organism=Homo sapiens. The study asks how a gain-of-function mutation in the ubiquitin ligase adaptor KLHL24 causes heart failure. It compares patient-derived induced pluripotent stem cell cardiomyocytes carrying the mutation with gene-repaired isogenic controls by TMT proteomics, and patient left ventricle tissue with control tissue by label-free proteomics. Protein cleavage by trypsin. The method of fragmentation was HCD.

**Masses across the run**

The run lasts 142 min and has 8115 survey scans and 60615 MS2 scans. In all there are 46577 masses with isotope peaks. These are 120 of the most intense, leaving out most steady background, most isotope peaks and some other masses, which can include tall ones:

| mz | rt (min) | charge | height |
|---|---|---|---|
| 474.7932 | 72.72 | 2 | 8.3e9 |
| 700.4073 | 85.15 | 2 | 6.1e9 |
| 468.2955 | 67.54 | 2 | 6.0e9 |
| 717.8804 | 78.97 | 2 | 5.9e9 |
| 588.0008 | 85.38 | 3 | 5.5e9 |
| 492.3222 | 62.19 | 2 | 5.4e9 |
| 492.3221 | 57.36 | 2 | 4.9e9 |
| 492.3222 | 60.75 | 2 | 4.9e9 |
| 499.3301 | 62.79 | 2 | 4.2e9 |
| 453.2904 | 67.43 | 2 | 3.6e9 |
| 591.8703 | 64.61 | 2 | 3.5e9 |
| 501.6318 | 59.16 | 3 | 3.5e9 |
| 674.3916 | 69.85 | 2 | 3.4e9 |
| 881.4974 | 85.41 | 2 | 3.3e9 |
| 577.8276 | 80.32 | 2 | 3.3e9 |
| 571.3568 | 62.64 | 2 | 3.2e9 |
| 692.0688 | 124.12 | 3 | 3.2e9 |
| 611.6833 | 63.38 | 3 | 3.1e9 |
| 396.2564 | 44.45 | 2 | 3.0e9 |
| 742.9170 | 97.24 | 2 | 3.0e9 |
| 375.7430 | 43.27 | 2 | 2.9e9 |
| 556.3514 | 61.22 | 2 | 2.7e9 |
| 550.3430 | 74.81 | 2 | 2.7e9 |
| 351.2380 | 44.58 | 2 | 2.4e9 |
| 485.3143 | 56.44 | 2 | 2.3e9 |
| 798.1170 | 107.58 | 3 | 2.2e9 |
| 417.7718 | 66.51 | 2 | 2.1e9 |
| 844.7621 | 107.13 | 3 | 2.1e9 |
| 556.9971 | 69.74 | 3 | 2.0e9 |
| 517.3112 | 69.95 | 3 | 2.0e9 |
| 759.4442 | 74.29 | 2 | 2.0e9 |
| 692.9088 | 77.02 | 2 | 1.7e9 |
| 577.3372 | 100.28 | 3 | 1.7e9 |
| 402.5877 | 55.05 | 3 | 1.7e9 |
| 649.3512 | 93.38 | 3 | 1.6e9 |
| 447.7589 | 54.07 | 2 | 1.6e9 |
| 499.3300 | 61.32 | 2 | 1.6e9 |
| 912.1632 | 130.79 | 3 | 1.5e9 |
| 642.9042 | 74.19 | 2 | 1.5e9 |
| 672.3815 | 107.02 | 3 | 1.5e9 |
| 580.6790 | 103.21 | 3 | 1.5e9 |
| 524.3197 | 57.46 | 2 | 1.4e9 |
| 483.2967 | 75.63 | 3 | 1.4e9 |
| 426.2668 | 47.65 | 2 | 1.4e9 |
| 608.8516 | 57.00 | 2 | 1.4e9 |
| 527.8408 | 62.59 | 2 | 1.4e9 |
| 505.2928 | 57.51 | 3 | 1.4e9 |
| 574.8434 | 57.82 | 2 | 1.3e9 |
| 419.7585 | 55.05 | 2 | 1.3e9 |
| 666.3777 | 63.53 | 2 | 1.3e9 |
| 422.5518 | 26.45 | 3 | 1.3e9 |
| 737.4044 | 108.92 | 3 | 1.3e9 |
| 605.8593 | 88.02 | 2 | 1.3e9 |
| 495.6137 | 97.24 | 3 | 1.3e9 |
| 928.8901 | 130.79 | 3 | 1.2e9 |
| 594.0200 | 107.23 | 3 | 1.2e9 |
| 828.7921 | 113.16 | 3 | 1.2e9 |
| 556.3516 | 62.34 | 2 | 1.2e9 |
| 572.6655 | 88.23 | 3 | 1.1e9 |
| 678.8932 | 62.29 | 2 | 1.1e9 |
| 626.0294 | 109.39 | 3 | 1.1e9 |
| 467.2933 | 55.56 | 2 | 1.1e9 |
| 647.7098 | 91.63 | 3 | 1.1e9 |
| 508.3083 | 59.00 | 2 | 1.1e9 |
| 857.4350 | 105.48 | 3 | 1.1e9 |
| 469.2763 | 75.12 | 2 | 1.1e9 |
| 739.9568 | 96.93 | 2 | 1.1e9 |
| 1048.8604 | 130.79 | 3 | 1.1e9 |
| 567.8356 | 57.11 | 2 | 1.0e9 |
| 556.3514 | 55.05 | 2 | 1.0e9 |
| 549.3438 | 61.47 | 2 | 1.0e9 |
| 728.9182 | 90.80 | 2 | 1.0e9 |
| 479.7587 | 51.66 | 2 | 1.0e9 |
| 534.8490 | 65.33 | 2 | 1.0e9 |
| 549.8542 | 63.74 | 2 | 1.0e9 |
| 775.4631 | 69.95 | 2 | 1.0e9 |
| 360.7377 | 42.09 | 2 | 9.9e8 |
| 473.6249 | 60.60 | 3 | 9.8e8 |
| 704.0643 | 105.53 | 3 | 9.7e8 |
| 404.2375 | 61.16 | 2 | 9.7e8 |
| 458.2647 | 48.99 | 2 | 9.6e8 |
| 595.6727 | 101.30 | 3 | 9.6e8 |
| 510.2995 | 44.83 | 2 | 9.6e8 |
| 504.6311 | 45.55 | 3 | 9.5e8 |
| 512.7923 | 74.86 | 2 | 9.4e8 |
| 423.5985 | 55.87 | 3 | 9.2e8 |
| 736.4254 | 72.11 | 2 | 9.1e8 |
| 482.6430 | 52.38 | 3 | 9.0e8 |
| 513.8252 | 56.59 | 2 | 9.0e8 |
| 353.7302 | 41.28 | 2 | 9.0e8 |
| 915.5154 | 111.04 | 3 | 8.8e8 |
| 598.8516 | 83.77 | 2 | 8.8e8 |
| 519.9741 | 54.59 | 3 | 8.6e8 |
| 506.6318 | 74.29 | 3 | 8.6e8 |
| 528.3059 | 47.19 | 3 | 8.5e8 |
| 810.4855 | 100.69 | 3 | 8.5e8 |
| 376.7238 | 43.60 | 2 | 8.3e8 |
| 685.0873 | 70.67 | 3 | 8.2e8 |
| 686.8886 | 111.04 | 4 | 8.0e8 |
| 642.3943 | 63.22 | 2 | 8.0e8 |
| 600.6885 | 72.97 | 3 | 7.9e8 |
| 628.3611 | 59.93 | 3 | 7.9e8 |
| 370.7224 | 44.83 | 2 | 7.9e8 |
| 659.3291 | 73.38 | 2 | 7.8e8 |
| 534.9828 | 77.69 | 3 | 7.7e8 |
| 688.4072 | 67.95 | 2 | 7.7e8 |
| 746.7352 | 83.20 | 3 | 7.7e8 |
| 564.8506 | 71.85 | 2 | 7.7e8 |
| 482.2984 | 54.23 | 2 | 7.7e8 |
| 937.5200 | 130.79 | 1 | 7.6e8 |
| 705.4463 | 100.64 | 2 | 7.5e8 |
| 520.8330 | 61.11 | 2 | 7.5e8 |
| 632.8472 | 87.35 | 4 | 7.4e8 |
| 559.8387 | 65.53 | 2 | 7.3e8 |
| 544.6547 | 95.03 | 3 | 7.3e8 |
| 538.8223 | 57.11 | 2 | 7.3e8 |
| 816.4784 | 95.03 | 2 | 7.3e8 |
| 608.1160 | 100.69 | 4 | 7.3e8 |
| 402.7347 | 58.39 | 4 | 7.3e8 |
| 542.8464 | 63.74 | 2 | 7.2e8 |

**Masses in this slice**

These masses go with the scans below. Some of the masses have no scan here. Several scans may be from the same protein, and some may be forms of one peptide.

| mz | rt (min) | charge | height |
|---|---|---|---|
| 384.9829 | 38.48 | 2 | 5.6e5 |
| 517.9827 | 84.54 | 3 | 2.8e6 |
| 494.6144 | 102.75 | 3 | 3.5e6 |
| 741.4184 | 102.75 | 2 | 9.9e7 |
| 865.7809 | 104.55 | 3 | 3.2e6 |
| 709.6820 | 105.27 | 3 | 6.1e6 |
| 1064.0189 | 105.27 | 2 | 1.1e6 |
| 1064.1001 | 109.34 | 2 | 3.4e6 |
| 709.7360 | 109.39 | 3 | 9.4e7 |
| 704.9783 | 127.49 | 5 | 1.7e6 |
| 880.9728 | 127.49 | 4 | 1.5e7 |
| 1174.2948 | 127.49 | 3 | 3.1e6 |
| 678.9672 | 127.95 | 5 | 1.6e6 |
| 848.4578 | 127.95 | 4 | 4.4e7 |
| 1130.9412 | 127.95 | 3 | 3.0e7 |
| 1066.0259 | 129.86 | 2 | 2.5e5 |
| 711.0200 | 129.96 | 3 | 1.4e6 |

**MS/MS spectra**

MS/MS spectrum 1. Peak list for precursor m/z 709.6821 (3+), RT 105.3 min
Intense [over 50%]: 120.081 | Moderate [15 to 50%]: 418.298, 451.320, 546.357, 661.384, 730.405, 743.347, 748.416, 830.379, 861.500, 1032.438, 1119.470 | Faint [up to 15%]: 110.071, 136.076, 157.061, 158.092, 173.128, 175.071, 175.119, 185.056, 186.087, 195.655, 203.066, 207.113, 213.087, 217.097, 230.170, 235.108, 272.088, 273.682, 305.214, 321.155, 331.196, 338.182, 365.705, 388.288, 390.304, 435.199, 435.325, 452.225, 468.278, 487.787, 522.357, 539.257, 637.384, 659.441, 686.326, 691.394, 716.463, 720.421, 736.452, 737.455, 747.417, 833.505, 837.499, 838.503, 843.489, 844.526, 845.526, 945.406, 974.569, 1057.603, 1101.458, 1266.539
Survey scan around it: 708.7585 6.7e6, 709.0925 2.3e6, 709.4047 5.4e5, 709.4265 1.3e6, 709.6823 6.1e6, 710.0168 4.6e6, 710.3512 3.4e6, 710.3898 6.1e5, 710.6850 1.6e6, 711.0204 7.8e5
Annotated peaks: 120.08 = immonium F, 136.08 = immonium Y, 157.06 = internal SS-H2O, 158.09 = y1-NH3, 175.07 = internal SS, 175.12 = y1, 185.06 = internal DS-H2O, 203.07 = internal DS, 207.11 = internal FS-CO, 217.10 = internal FS-H2O, 235.11 = internal FS, 305.21 = cleaved tag, 321.16 = y2-NH3, 338.18 = y2, 390.30 = a1, 418.30 = b1, 435.20 = y3-NH3, 452.23 = y3, 539.26 = y4, 546.36 = b2, 661.38 = b3, 686.33 = y5, 720.42 = a4, 730.41 = b4-H2O, 743.35 = y6, 748.42 = b4, 830.38 = y7, 833.51 = a5, 843.49 = b5-H2O, 861.50 = b5, 945.41 = y8, 1032.44 = y9, 1101.46 = y10-H2O, 1119.47 = y10, 1266.54 = y11
Match: [+304.2071]-LQDSLFSSDSGFSNYR - firm
Probably co-isolated: [+304.2071]-IQIGQETVITVDAK[+304.2071] [z=3] - 451.32 = y1, 522.36 = y2, 637.38 = y3, 659.44 = b3, 716.46 = b4, 736.45 = y4, 837.50 = y5, 844.53 = b5

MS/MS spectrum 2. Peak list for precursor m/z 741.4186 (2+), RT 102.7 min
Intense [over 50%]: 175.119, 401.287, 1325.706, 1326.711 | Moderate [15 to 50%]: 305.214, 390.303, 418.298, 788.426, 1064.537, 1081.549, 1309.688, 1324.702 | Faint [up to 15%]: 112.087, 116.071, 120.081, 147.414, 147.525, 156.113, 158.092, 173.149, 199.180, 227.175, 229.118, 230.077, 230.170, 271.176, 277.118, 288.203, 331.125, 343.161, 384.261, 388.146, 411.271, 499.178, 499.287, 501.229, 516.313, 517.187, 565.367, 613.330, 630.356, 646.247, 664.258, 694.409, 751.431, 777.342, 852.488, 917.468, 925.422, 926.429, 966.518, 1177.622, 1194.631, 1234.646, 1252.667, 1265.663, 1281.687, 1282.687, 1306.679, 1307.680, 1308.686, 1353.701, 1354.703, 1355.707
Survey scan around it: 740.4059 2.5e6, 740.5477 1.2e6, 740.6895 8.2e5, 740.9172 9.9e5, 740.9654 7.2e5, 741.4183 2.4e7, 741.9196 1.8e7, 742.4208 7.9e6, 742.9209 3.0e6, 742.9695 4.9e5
Annotated peaks: 112.09 = immonium R-NH3, 120.08 = immonium F, 158.09 = y1-NH3, 175.12 = y1, 199.18 = internal IL-CO, 227.18 = internal IL, 229.12 = internal DI, 230.08 = internal ND, 271.18 = y2-NH3, 277.12 = internal FE, 288.20 = y2, 305.21 = cleaved tag, 331.13 = internal TND, 343.16 = internal NDI, 384.26 = y3-NH3, 388.15 = internal GTND, 390.30 = a1, 401.29 = y3, 418.30 = b1, 499.29 = y4-NH3, 516.31 = y4, 565.37 = b2, 613.33 = y5-NH3, 630.36 = y5, 694.41 = b3, 751.43 = b4, 788.43 = y7, 917.47 = y8, 966.52 = b6, 1064.54 = y9, 1081.55 = b7, 1194.63 = b8
Match: [+304.2071]-IFEGTNDILR - firm

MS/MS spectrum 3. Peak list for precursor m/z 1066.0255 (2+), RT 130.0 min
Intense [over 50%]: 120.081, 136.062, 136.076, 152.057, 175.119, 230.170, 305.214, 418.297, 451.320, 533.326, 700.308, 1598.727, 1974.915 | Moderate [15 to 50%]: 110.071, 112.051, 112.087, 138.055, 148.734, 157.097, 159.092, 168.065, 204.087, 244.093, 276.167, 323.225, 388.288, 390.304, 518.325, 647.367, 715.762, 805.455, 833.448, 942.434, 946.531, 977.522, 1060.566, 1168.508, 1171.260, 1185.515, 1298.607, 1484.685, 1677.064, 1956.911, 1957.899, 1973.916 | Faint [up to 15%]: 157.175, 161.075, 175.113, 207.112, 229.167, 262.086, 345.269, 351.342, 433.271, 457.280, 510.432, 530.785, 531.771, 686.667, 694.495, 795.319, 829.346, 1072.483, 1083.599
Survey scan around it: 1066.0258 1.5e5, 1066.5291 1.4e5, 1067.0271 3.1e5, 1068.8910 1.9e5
Annotated peaks: 112.09 = immonium R-NH3, 136.08 = immonium Y, 159.09 = immonium W, 175.12 = y1, 276.17 = y2, 305.21 = cleaved tag, 390.30 = a1, 418.30 = b1, 533.33 = b2, 647.37 = b3, 700.31 = y5, 805.46 = a4, 829.35 = y6, 833.45 = b4, 942.43 = y7, 946.53 = b5, 1060.57 = b6, 1185.52 = y9, 1298.61 = y10, 1484.69 = y11, 1598.73 = y12
Match: [+304.2071]-LDNWLNELETYC[+57.0215]TR - firm

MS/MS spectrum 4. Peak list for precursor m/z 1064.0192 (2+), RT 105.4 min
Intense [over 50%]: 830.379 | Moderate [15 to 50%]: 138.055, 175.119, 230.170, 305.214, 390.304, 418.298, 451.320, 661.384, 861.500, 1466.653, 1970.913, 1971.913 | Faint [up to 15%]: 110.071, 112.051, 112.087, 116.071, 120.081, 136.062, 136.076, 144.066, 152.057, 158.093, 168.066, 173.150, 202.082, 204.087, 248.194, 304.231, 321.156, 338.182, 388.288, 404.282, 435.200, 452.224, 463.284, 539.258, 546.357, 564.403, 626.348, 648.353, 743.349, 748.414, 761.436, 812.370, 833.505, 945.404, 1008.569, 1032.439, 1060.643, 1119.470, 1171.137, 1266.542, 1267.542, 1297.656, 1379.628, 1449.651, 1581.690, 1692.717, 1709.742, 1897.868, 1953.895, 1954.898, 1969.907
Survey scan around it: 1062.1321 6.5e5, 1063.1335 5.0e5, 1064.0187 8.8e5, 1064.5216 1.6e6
Same neutral mass as scan 1, in a different charge state and at about the same time. Shared peaks include scan 1's y3, y4, y6, y7, y8, y9, y10 and y11.
Annotated peaks: 112.09 = immonium R-NH3, 120.08 = immonium F, 136.08 = immonium Y, 158.09 = y1-NH3, 175.12 = y1, 202.08 = internal SN, 305.21 = cleaved tag, 321.16 = y2-NH3, 338.18 = y2, 390.30 = a1, 418.30 = b1, 435.20 = y3-NH3, 452.22 = y3, 539.26 = y4, 546.36 = b2, 661.38 = b3, 743.35 = y6, 748.41 = b4, 812.37 = y7-H2O, 830.38 = y7, 833.51 = a5, 861.50 = b5, 945.40 = y8, 1008.57 = b6, 1032.44 = y9, 1119.47 = y10, 1266.54 = y11, 1267.54 = y11 iso1, 1297.66 = b9, 1379.63 = y12, 1466.65 = y13, 1581.69 = y14, 1692.72 = y15-NH3, 1709.74 = y15
Match: [+304.2071]-LQDSLFSSDSGFSNYR - firm

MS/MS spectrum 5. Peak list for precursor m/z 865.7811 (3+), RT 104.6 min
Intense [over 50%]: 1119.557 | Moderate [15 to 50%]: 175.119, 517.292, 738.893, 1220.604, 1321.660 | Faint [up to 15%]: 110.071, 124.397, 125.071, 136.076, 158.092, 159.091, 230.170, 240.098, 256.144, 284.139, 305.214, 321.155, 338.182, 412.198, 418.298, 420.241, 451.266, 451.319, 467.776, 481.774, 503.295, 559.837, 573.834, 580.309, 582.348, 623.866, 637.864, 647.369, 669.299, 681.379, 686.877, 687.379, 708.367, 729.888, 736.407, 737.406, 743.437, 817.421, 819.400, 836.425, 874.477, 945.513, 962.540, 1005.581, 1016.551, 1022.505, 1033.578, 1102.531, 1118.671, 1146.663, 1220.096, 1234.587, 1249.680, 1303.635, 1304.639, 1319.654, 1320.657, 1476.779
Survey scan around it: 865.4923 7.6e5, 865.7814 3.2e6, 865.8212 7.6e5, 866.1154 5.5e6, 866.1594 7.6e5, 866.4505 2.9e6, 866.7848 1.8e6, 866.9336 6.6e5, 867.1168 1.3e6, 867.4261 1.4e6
Annotated peaks: 136.08 = immonium Y, 158.09 = y1-NH3, 159.09 = immonium W, 175.12 = y1, 256.14 = internal PW-CO, 284.14 = internal PW, 305.21 = cleaved tag, 321.16 = y2-NH3, 338.18 = y2, 412.20 = internal PWQ, 418.30 = b1, 451.27 = y3, 481.77 = b6++, 517.29 = b7++, 573.83 = b8++, 580.31 = y4, 637.86 = b9++, 669.30 = internal PWQQE, 681.38 = b10++, 708.37 = y5, 729.89 = b11-H2O++, 738.89 = b11++, 743.44 = b4-NH3, 819.40 = y6-NH3, 836.43 = y6, 874.48 = b5-NH3, 945.51 = b6-NH3, 962.54 = b6, 1005.58 = a7, 1016.55 = b7-NH3, 1022.51 = y7, 1033.58 = b7, 1102.53 = y8-NH3, 1118.67 = a8, 1119.56 = y8, 1146.66 = b8, 1234.59 = y9, 1476.78 = b11
Match: [+304.2071]-IREGMAALQSDPWQQELYR - firm

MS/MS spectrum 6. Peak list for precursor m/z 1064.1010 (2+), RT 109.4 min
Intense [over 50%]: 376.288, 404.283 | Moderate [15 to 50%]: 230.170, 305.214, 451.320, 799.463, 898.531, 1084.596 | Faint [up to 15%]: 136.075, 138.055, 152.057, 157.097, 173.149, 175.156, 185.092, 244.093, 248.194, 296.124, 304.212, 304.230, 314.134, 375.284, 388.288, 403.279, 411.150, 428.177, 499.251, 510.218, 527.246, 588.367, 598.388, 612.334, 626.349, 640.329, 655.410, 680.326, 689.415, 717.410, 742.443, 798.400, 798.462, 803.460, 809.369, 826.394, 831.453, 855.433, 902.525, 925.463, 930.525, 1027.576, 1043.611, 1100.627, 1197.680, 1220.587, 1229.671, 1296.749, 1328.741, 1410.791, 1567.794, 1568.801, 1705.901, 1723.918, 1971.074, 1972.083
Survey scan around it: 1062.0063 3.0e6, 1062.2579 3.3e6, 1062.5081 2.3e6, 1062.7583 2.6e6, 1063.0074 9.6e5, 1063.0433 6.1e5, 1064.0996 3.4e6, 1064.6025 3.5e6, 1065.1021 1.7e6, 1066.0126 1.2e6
Annotated peaks: 157.10 = internal VG, 185.09 = internal PS, 244.09 = internal EN, 296.12 = internal PSE-H2O, 305.21 = cleaved tag, 314.13 = internal PSE, 376.29 = a1, 404.28 = b1, 428.18 = internal PSEN, 451.32 = y1, 527.25 = internal PSENV, 588.37 = b3, 598.39 = y2, 640.33 = internal PSENVL, 655.41 = y3, 689.42 = a4, 717.41 = b4, 742.44 = y4, 799.46 = y5, 803.46 = a5, 831.45 = b5, 898.53 = y6, 902.53 = a6, 930.53 = b6, 1027.58 = y7, 1043.61 = b7, 1084.60 = y8, 1100.63 = b8, 1197.68 = y9, 1229.67 = b9, 1296.75 = y10, 1328.74 = b10, 1410.79 = y11, 1705.90 = y14-H2O, 1723.92 = y14
Match: [+304.2071]-VPSENVLGEVGSGFK[+304.2071] - firm

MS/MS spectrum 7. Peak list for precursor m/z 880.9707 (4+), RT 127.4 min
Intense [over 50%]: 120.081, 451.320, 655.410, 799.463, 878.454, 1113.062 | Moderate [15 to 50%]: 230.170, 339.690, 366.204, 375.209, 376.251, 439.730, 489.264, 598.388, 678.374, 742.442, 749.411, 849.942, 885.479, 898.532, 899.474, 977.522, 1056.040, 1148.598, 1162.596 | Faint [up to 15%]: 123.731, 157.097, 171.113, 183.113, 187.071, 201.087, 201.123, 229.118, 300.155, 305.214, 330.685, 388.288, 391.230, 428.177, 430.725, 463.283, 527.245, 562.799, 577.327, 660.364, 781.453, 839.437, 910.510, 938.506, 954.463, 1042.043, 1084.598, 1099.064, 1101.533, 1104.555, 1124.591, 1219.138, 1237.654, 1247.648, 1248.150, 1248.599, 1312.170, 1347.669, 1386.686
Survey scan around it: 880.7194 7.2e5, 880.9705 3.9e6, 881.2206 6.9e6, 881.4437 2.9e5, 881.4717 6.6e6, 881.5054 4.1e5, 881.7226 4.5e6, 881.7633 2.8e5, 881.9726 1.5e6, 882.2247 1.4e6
Against scan 6, this peptide measures about 1393.67 Da heavier. The peaks in common include scan 6's y1, y2, y3, y4, y5, y6 and y8.
Annotated peaks: 120.08 = immonium F, 157.10 = internal GV, 171.11 = internal LG, 187.07 = internal GE, 201.09 = internal AE, 201.12 = internal EV-CO, 229.12 = internal EV, 300.16 = internal AEV, 305.21 = cleaved tag, 376.25 = b1, 391.23 = y5-H2O++, 428.18 = internal PSEN, 451.32 = y1, 463.28 = b2, 527.25 = internal PSENV, 577.33 = b3, 598.39 = y2, 655.41 = y3, 660.36 = y16+++, 678.37 = b4, 742.44 = y4, 749.41 = b5, 781.45 = y5-H2O, 799.46 = y5, 849.94 = b13++, 878.45 = b6, 898.53 = y6, 899.47 = b14++, 977.52 = b7, 1056.04 = b17++, 1084.60 = y8, 1104.56 = b18-NH3++, 1113.06 = b18++, 1124.59 = b8, 1162.60 = b19++, 1219.14 = b20++, 1247.65 = b21++, 1248.15 = b21++ iso1, 1312.17 = b22++, 1386.69 = b10
Match: [+304.2071]-ASNTAEVFFDGVRVPSENVLGEVGSGFK[+304.2071] - firm

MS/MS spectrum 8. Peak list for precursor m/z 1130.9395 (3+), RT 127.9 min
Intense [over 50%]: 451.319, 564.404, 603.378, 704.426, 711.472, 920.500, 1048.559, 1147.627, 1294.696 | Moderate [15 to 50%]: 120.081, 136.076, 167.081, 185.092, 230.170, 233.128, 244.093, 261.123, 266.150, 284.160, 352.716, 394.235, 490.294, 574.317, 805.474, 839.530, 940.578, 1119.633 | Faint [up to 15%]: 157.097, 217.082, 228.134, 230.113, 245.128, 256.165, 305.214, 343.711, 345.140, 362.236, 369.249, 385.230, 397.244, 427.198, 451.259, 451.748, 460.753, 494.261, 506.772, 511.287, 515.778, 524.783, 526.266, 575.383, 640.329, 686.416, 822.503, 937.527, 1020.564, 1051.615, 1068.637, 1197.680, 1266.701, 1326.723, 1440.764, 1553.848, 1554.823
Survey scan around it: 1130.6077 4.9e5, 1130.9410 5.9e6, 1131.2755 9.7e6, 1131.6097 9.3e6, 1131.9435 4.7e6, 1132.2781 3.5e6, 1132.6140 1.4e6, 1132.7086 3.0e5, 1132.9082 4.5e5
Annotated peaks: 120.08 = immonium F, 136.08 = immonium Y, 157.10 = internal PS-CO, 167.08 = internal PS-H2O, 185.09 = internal PS, 217.08 = internal TD, 228.13 = internal QV, 230.11 = internal QT, 233.13 = internal PY-CO, 244.09 = internal DQ, 245.13 = internal FP, 261.12 = internal PY, 266.15 = internal PSV-H2O, 284.16 = internal PSV, 305.21 = cleaved tag, 345.14 = internal TDQ, 362.24 = b1, 397.24 = internal PSVL, 451.32 = y1, 490.29 = b2, 511.29 = internal PSVLN, 564.40 = y2, 575.38 = a3, 603.38 = b3, 640.33 = internal PSVLNE, 686.42 = b4-H2O, 704.43 = b4, 711.47 = y3, 805.47 = b5, 822.50 = y4-NH3, 839.53 = y4, 920.50 = b6, 940.58 = y5, 1020.56 = a7, 1048.56 = b7, 1051.62 = y6-NH3, 1068.64 = y6, 1119.63 = a8, 1147.63 = b8, 1197.68 = y7, 1266.70 = a9, 1294.70 = b9, 1326.72 = y8, 1440.76 = y9, 1553.85 = y10, 1554.82 = b11
Match: [+304.2071]-GQLTTDQVFPYPSVLNEEQTQFLK[+304.2071] - firm

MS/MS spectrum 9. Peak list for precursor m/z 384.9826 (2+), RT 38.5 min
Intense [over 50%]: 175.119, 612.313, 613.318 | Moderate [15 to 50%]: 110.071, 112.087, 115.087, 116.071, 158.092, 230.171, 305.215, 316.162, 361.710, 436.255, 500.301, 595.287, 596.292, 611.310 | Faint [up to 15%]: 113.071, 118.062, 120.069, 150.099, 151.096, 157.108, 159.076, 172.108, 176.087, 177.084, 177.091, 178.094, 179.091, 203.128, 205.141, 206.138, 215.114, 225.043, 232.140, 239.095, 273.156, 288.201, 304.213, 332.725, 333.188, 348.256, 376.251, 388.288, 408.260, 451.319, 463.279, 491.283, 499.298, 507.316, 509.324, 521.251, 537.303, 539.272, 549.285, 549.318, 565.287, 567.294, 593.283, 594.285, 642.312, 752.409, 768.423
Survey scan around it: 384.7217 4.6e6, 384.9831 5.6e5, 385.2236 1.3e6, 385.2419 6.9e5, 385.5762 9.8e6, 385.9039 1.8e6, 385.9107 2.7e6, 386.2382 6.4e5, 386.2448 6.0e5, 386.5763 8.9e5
Annotated peaks: no assignments
Match: no reliable match

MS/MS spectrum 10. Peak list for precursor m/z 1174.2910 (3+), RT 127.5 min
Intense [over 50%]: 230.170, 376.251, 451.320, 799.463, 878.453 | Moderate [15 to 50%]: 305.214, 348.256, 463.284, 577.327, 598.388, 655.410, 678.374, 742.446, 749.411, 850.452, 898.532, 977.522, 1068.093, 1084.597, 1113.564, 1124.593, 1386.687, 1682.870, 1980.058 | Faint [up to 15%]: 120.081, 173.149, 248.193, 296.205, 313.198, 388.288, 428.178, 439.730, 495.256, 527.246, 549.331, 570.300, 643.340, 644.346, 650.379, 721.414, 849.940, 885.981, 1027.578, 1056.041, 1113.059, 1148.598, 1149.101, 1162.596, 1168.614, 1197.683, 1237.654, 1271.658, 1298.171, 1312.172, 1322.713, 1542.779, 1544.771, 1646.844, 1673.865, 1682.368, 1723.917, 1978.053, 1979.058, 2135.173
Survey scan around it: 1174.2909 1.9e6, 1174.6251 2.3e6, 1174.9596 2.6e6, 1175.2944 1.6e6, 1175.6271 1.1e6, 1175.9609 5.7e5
Same neutral mass as scan 7, at another charge and at about the same time. Recurring here: scan 7's b22++, y1, y2, y3, y4, y5, y6 and y8.
Annotated peaks: 120.08 = immonium F, 305.21 = cleaved tag, 313.20 = internal GVR, 348.26 = a1, 376.25 = b1, 428.18 = internal PSEN, 451.32 = y1, 463.28 = b2, 527.25 = internal PSENV, 549.33 = a3, 577.33 = b3, 598.39 = y2, 650.38 = a4, 655.41 = y3, 678.37 = b4, 721.41 = a5, 742.45 = y4, 749.41 = b5, 799.46 = y5, 849.94 = b13++, 878.45 = b6, 898.53 = y6, 977.52 = b7, 1027.58 = y7, 1056.04 = b17++, 1068.09 = y18++, 1084.60 = y8, 1113.06 = b18++, 1113.56 = b18++ iso1, 1124.59 = b8, 1162.60 = b19++, 1168.61 = parent-NH3+++, 1197.68 = y9, 1271.66 = b9, 1312.17 = b22++, 1386.69 = b10, 1542.78 = b12, 1723.92 = y14, 2135.17 = y18
Match: [+304.2071]-ASNTAEVFFDGVRVPSENVLGEVGSGFK[+304.2071] - firm

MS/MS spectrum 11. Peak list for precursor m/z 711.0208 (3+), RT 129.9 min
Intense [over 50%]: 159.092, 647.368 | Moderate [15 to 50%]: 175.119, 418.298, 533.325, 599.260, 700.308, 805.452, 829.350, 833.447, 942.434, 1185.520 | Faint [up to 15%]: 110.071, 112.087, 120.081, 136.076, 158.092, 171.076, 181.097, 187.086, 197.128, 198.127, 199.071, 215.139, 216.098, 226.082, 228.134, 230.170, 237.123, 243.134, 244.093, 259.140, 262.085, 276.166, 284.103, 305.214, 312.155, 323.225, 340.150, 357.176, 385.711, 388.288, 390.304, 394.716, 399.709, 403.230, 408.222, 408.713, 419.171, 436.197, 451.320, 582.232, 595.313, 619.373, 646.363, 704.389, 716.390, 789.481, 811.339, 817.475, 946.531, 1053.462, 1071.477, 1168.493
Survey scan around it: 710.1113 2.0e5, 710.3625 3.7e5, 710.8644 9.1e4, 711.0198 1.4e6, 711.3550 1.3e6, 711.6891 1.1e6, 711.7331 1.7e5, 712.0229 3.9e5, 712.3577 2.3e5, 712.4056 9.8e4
Same neutral mass as scan 3, in a different charge state and at about the same time. The peaks in common include that scan's b4, b5, y1, y2, y5, y6, y7 and y9.
Annotated peaks: 112.09 = immonium R-NH3, 136.08 = immonium Y, 158.09 = y1-NH3, 159.09 = immonium W, 175.12 = y1, 215.14 = internal EL-CO, 216.10 = internal NE-CO, 226.08 = internal NE-H2O, 228.13 = internal LN, 243.13 = internal EL, 244.09 = internal NE, 259.14 = y2-NH3, 262.09 = internal C[+57.0215]T, 276.17 = y2, 305.21 = cleaved tag, 357.18 = internal LNE, 390.30 = a1, 418.30 = b1, 419.17 = y3-NH3, 436.20 = y3, 533.33 = b2, 582.23 = y4-NH3, 599.26 = y4, 619.37 = a3, 647.37 = b3, 700.31 = y5, 805.45 = a4, 811.34 = y6-H2O, 829.35 = y6, 833.45 = b4, 942.43 = y7, 946.53 = b5, 1053.46 = y8-H2O, 1071.48 = y8, 1168.49 = y9-NH3, 1185.52 = y9
Match: [+304.2071]-LDNWLNELETYC[+57.0215]TR - firm

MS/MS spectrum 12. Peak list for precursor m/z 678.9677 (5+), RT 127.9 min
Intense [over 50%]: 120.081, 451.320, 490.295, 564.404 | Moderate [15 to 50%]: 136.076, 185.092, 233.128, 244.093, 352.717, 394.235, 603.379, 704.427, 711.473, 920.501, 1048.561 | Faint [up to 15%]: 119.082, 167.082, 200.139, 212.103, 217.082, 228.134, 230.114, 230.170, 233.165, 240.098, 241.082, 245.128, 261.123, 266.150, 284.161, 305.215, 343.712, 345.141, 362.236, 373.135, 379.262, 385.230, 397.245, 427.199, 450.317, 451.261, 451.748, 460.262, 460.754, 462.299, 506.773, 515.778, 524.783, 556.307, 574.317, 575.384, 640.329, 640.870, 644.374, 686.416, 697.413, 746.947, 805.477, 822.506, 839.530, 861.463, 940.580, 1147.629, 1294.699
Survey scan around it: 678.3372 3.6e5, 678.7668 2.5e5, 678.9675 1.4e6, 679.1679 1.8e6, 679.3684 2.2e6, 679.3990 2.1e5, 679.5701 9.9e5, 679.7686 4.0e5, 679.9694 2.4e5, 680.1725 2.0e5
The same neutral mass as scan 8, at another charge and at about the same time. The peaks in common include scan 8's b7, b8, b9, y1, y2, y3, y4 and y5.
Annotated peaks: 120.08 = immonium F, 136.08 = immonium Y, 167.08 = internal PS-H2O, 185.09 = internal PS, 200.14 = internal QV-CO, 212.10 = internal QT-H2O, 217.08 = internal TD, 228.13 = internal QV, 230.11 = internal QT, 233.13 = internal PY-CO, 244.09 = internal DQ, 245.13 = internal FP, 261.12 = internal PY, 266.15 = internal PSV-H2O, 284.16 = internal PSV, 305.22 = cleaved tag, 345.14 = internal TDQ, 362.24 = b1, 373.14 = internal NEE, 397.25 = internal PSVL, 451.32 = y1, 462.30 = a2, 490.30 = b2, 564.40 = y2, 575.38 = a3, 603.38 = b3, 640.33 = internal PSVLNE, 686.42 = b4-H2O, 704.43 = b4, 711.47 = y3, 805.48 = b5, 822.51 = y4-NH3, 839.53 = y4, 920.50 = b6, 940.58 = y5, 1048.56 = b7, 1147.63 = b8, 1294.70 = b9
Match: [+304.2071]-GQLTTDQVFPYPSVLNEEQTQFLK[+304.2071] - firm

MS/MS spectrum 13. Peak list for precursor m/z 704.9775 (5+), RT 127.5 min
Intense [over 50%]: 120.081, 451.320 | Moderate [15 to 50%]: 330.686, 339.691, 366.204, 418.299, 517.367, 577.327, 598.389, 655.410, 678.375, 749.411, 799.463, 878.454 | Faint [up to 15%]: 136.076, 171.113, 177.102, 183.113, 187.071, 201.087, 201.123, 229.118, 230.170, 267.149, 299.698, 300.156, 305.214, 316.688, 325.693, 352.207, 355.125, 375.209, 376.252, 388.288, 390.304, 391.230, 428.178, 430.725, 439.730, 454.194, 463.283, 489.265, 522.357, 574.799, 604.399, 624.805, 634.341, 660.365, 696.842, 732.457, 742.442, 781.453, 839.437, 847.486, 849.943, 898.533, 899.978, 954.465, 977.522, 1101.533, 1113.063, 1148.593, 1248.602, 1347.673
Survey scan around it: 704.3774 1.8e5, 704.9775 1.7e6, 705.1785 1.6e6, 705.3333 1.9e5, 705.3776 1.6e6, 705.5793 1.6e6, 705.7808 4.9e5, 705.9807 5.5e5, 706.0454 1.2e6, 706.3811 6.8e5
Same neutral mass as scan 10, at another charge and at about the same time. Recurring here: that scan's b13++, b18++, y1, y2, y3, y4, y5 and y6.
Annotated peaks: 120.08 = immonium F, 171.11 = internal LG, 187.07 = internal GE, 201.09 = internal AE, 201.12 = internal EV-CO, 229.12 = internal EV, 299.70 = y2++, 300.16 = internal AEV, 305.21 = cleaved tag, 376.25 = b1, 391.23 = y5-H2O++, 428.18 = internal PSEN, 451.32 = y1, 463.28 = b2, 577.33 = b3, 598.39 = y2, 655.41 = y3, 660.37 = y16+++, 678.38 = b4, 742.44 = y4, 749.41 = b5, 781.45 = y5-H2O, 799.46 = y5, 849.94 = b13++, 878.45 = b6, 898.53 = y6, 977.52 = b7, 1113.06 = b18++
Match: [+304.2071]-ASNTAEVFFDGVRVPSENVLGEVGSGFK[+304.2071] - firm

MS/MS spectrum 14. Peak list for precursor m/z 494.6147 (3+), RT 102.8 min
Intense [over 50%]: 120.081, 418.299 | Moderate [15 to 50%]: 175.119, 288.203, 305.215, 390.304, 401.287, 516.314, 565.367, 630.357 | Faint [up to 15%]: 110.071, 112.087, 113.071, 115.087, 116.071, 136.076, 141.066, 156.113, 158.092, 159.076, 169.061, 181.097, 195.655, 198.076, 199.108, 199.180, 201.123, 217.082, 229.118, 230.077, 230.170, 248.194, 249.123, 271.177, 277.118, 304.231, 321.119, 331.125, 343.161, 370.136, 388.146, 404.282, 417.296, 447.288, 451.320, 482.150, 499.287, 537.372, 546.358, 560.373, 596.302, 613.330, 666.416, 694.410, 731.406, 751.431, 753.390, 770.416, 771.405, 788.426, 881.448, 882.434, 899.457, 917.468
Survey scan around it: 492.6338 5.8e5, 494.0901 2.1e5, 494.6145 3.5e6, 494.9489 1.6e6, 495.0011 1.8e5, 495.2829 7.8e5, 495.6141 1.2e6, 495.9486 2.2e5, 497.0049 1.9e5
Same neutral mass as scan 2, at another charge and at about the same time. The peaks in common include scan 2's b4, y1, y2, y3, y4, y5, y7 and y8.
Annotated peaks: 112.09 = immonium R-NH3, 120.08 = immonium F, 141.07 = internal GT-H2O, 158.09 = y1-NH3, 159.08 = internal GT, 175.12 = y1, 201.12 = internal DI-CO, 229.12 = internal DI, 230.08 = internal ND, 249.12 = internal FE-CO, 271.18 = y2-NH3, 277.12 = internal FE, 288.20 = y2, 305.22 = cleaved tag, 331.13 = internal TND, 343.16 = internal NDI, 388.15 = internal GTND, 390.30 = a1, 401.29 = y3, 418.30 = b1, 499.29 = y4-NH3, 516.31 = y4, 537.37 = a2, 565.37 = b2, 613.33 = y5-NH3, 630.36 = y5, 666.42 = a3, 694.41 = b3, 731.41 = y6, 751.43 = b4, 770.42 = y7-H2O, 771.41 = y7-NH3, 788.43 = y7, 899.46 = y8-H2O, 917.47 = y8
Match: [+304.2071]-IFEGTNDILR - firm

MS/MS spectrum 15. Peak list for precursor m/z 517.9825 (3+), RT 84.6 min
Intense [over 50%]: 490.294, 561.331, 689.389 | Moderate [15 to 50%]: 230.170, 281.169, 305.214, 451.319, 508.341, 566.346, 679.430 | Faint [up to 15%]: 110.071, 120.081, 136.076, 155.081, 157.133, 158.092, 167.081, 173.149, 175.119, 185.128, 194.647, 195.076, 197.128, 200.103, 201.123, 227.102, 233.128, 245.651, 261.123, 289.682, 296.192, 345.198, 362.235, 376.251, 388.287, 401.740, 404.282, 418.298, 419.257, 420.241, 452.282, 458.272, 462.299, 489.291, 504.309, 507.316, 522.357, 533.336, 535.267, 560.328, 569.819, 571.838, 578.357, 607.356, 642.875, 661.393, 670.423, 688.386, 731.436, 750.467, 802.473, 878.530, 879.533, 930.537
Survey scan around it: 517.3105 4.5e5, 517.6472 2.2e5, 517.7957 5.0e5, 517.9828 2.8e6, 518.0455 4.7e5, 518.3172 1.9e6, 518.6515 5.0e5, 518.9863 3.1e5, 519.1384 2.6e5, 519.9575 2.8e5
Annotated peaks: 157.13 = internal LA-CO, 185.13 = internal LA, 200.10 = internal AQ, 305.21 = cleaved tag, 362.24 = b1, 419.26 = b2, 451.32 = y1, 462.30 = a3, 490.29 = b3, 533.34 = a4, 561.33 = b4, 566.35 = y2, 661.39 = a5, 679.43 = y3, 689.39 = b5, 750.47 = y4, 802.47 = b6
Match: [+304.2071]-GGAAQLALDK[+304.2071] - firm

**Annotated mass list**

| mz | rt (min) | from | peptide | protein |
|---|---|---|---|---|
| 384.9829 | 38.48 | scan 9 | no label | - |
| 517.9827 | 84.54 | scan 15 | [+304.2071]-GGAAQLALDK[+304.2071] | ACADVL |
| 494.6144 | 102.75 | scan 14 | [+304.2071]-IFEGTNDILR | ACADVL |
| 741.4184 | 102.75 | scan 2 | [+304.2071]-IFEGTNDILR | ACADVL |
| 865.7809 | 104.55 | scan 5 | [+304.2071]-IREGMAALQSDPWQQELYR | ACADVL |
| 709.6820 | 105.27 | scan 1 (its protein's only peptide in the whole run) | [+304.2071]-LQDSLFSSDSGFSNYR | DGAT1 (rests on one peptide) |
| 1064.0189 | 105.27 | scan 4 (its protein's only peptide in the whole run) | [+304.2071]-LQDSLFSSDSGFSNYR | DGAT1 (rests on one peptide) |
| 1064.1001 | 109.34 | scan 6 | [+304.2071]-VPSENVLGEVGSGFK[+304.2071] | ACADVL |
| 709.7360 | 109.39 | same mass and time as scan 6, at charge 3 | [+304.2071]-VPSENVLGEVGSGFK[+304.2071] | ACADVL |
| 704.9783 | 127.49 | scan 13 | [+304.2071]-ASNTAEVFFDGVRVPSENVLGEVGSGFK[+304.2071] | ACADVL |
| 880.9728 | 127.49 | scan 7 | [+304.2071]-ASNTAEVFFDGVRVPSENVLGEVGSGFK[+304.2071] | ACADVL |
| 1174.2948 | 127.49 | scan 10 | [+304.2071]-ASNTAEVFFDGVRVPSENVLGEVGSGFK[+304.2071] | ACADVL |
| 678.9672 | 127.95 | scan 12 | [+304.2071]-GQLTTDQVFPYPSVLNEEQTQFLK[+304.2071] | ACADVL |
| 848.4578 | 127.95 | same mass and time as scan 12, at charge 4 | [+304.2071]-GQLTTDQVFPYPSVLNEEQTQFLK[+304.2071] | ACADVL |
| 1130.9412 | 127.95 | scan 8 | [+304.2071]-GQLTTDQVFPYPSVLNEEQTQFLK[+304.2071] | ACADVL |
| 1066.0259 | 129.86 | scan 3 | [+304.2071]-LDNWLNELETYC[+57.0215]TR | RAB18 |
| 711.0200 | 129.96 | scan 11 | [+304.2071]-LDNWLNELETYC[+57.0215]TR | RAB18 |

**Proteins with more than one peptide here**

- Scans 2, 5, 6, 7, 8, 10, 12, 13, 14 and 15: 6 peptides of Very long-chain specific acyl-CoA dehydrogenase, mitochondrial (ACADVL, P49748). These scans cover residues 42-51, 80-103, 304-331, 460-469 and 614-632 of its 655 residues.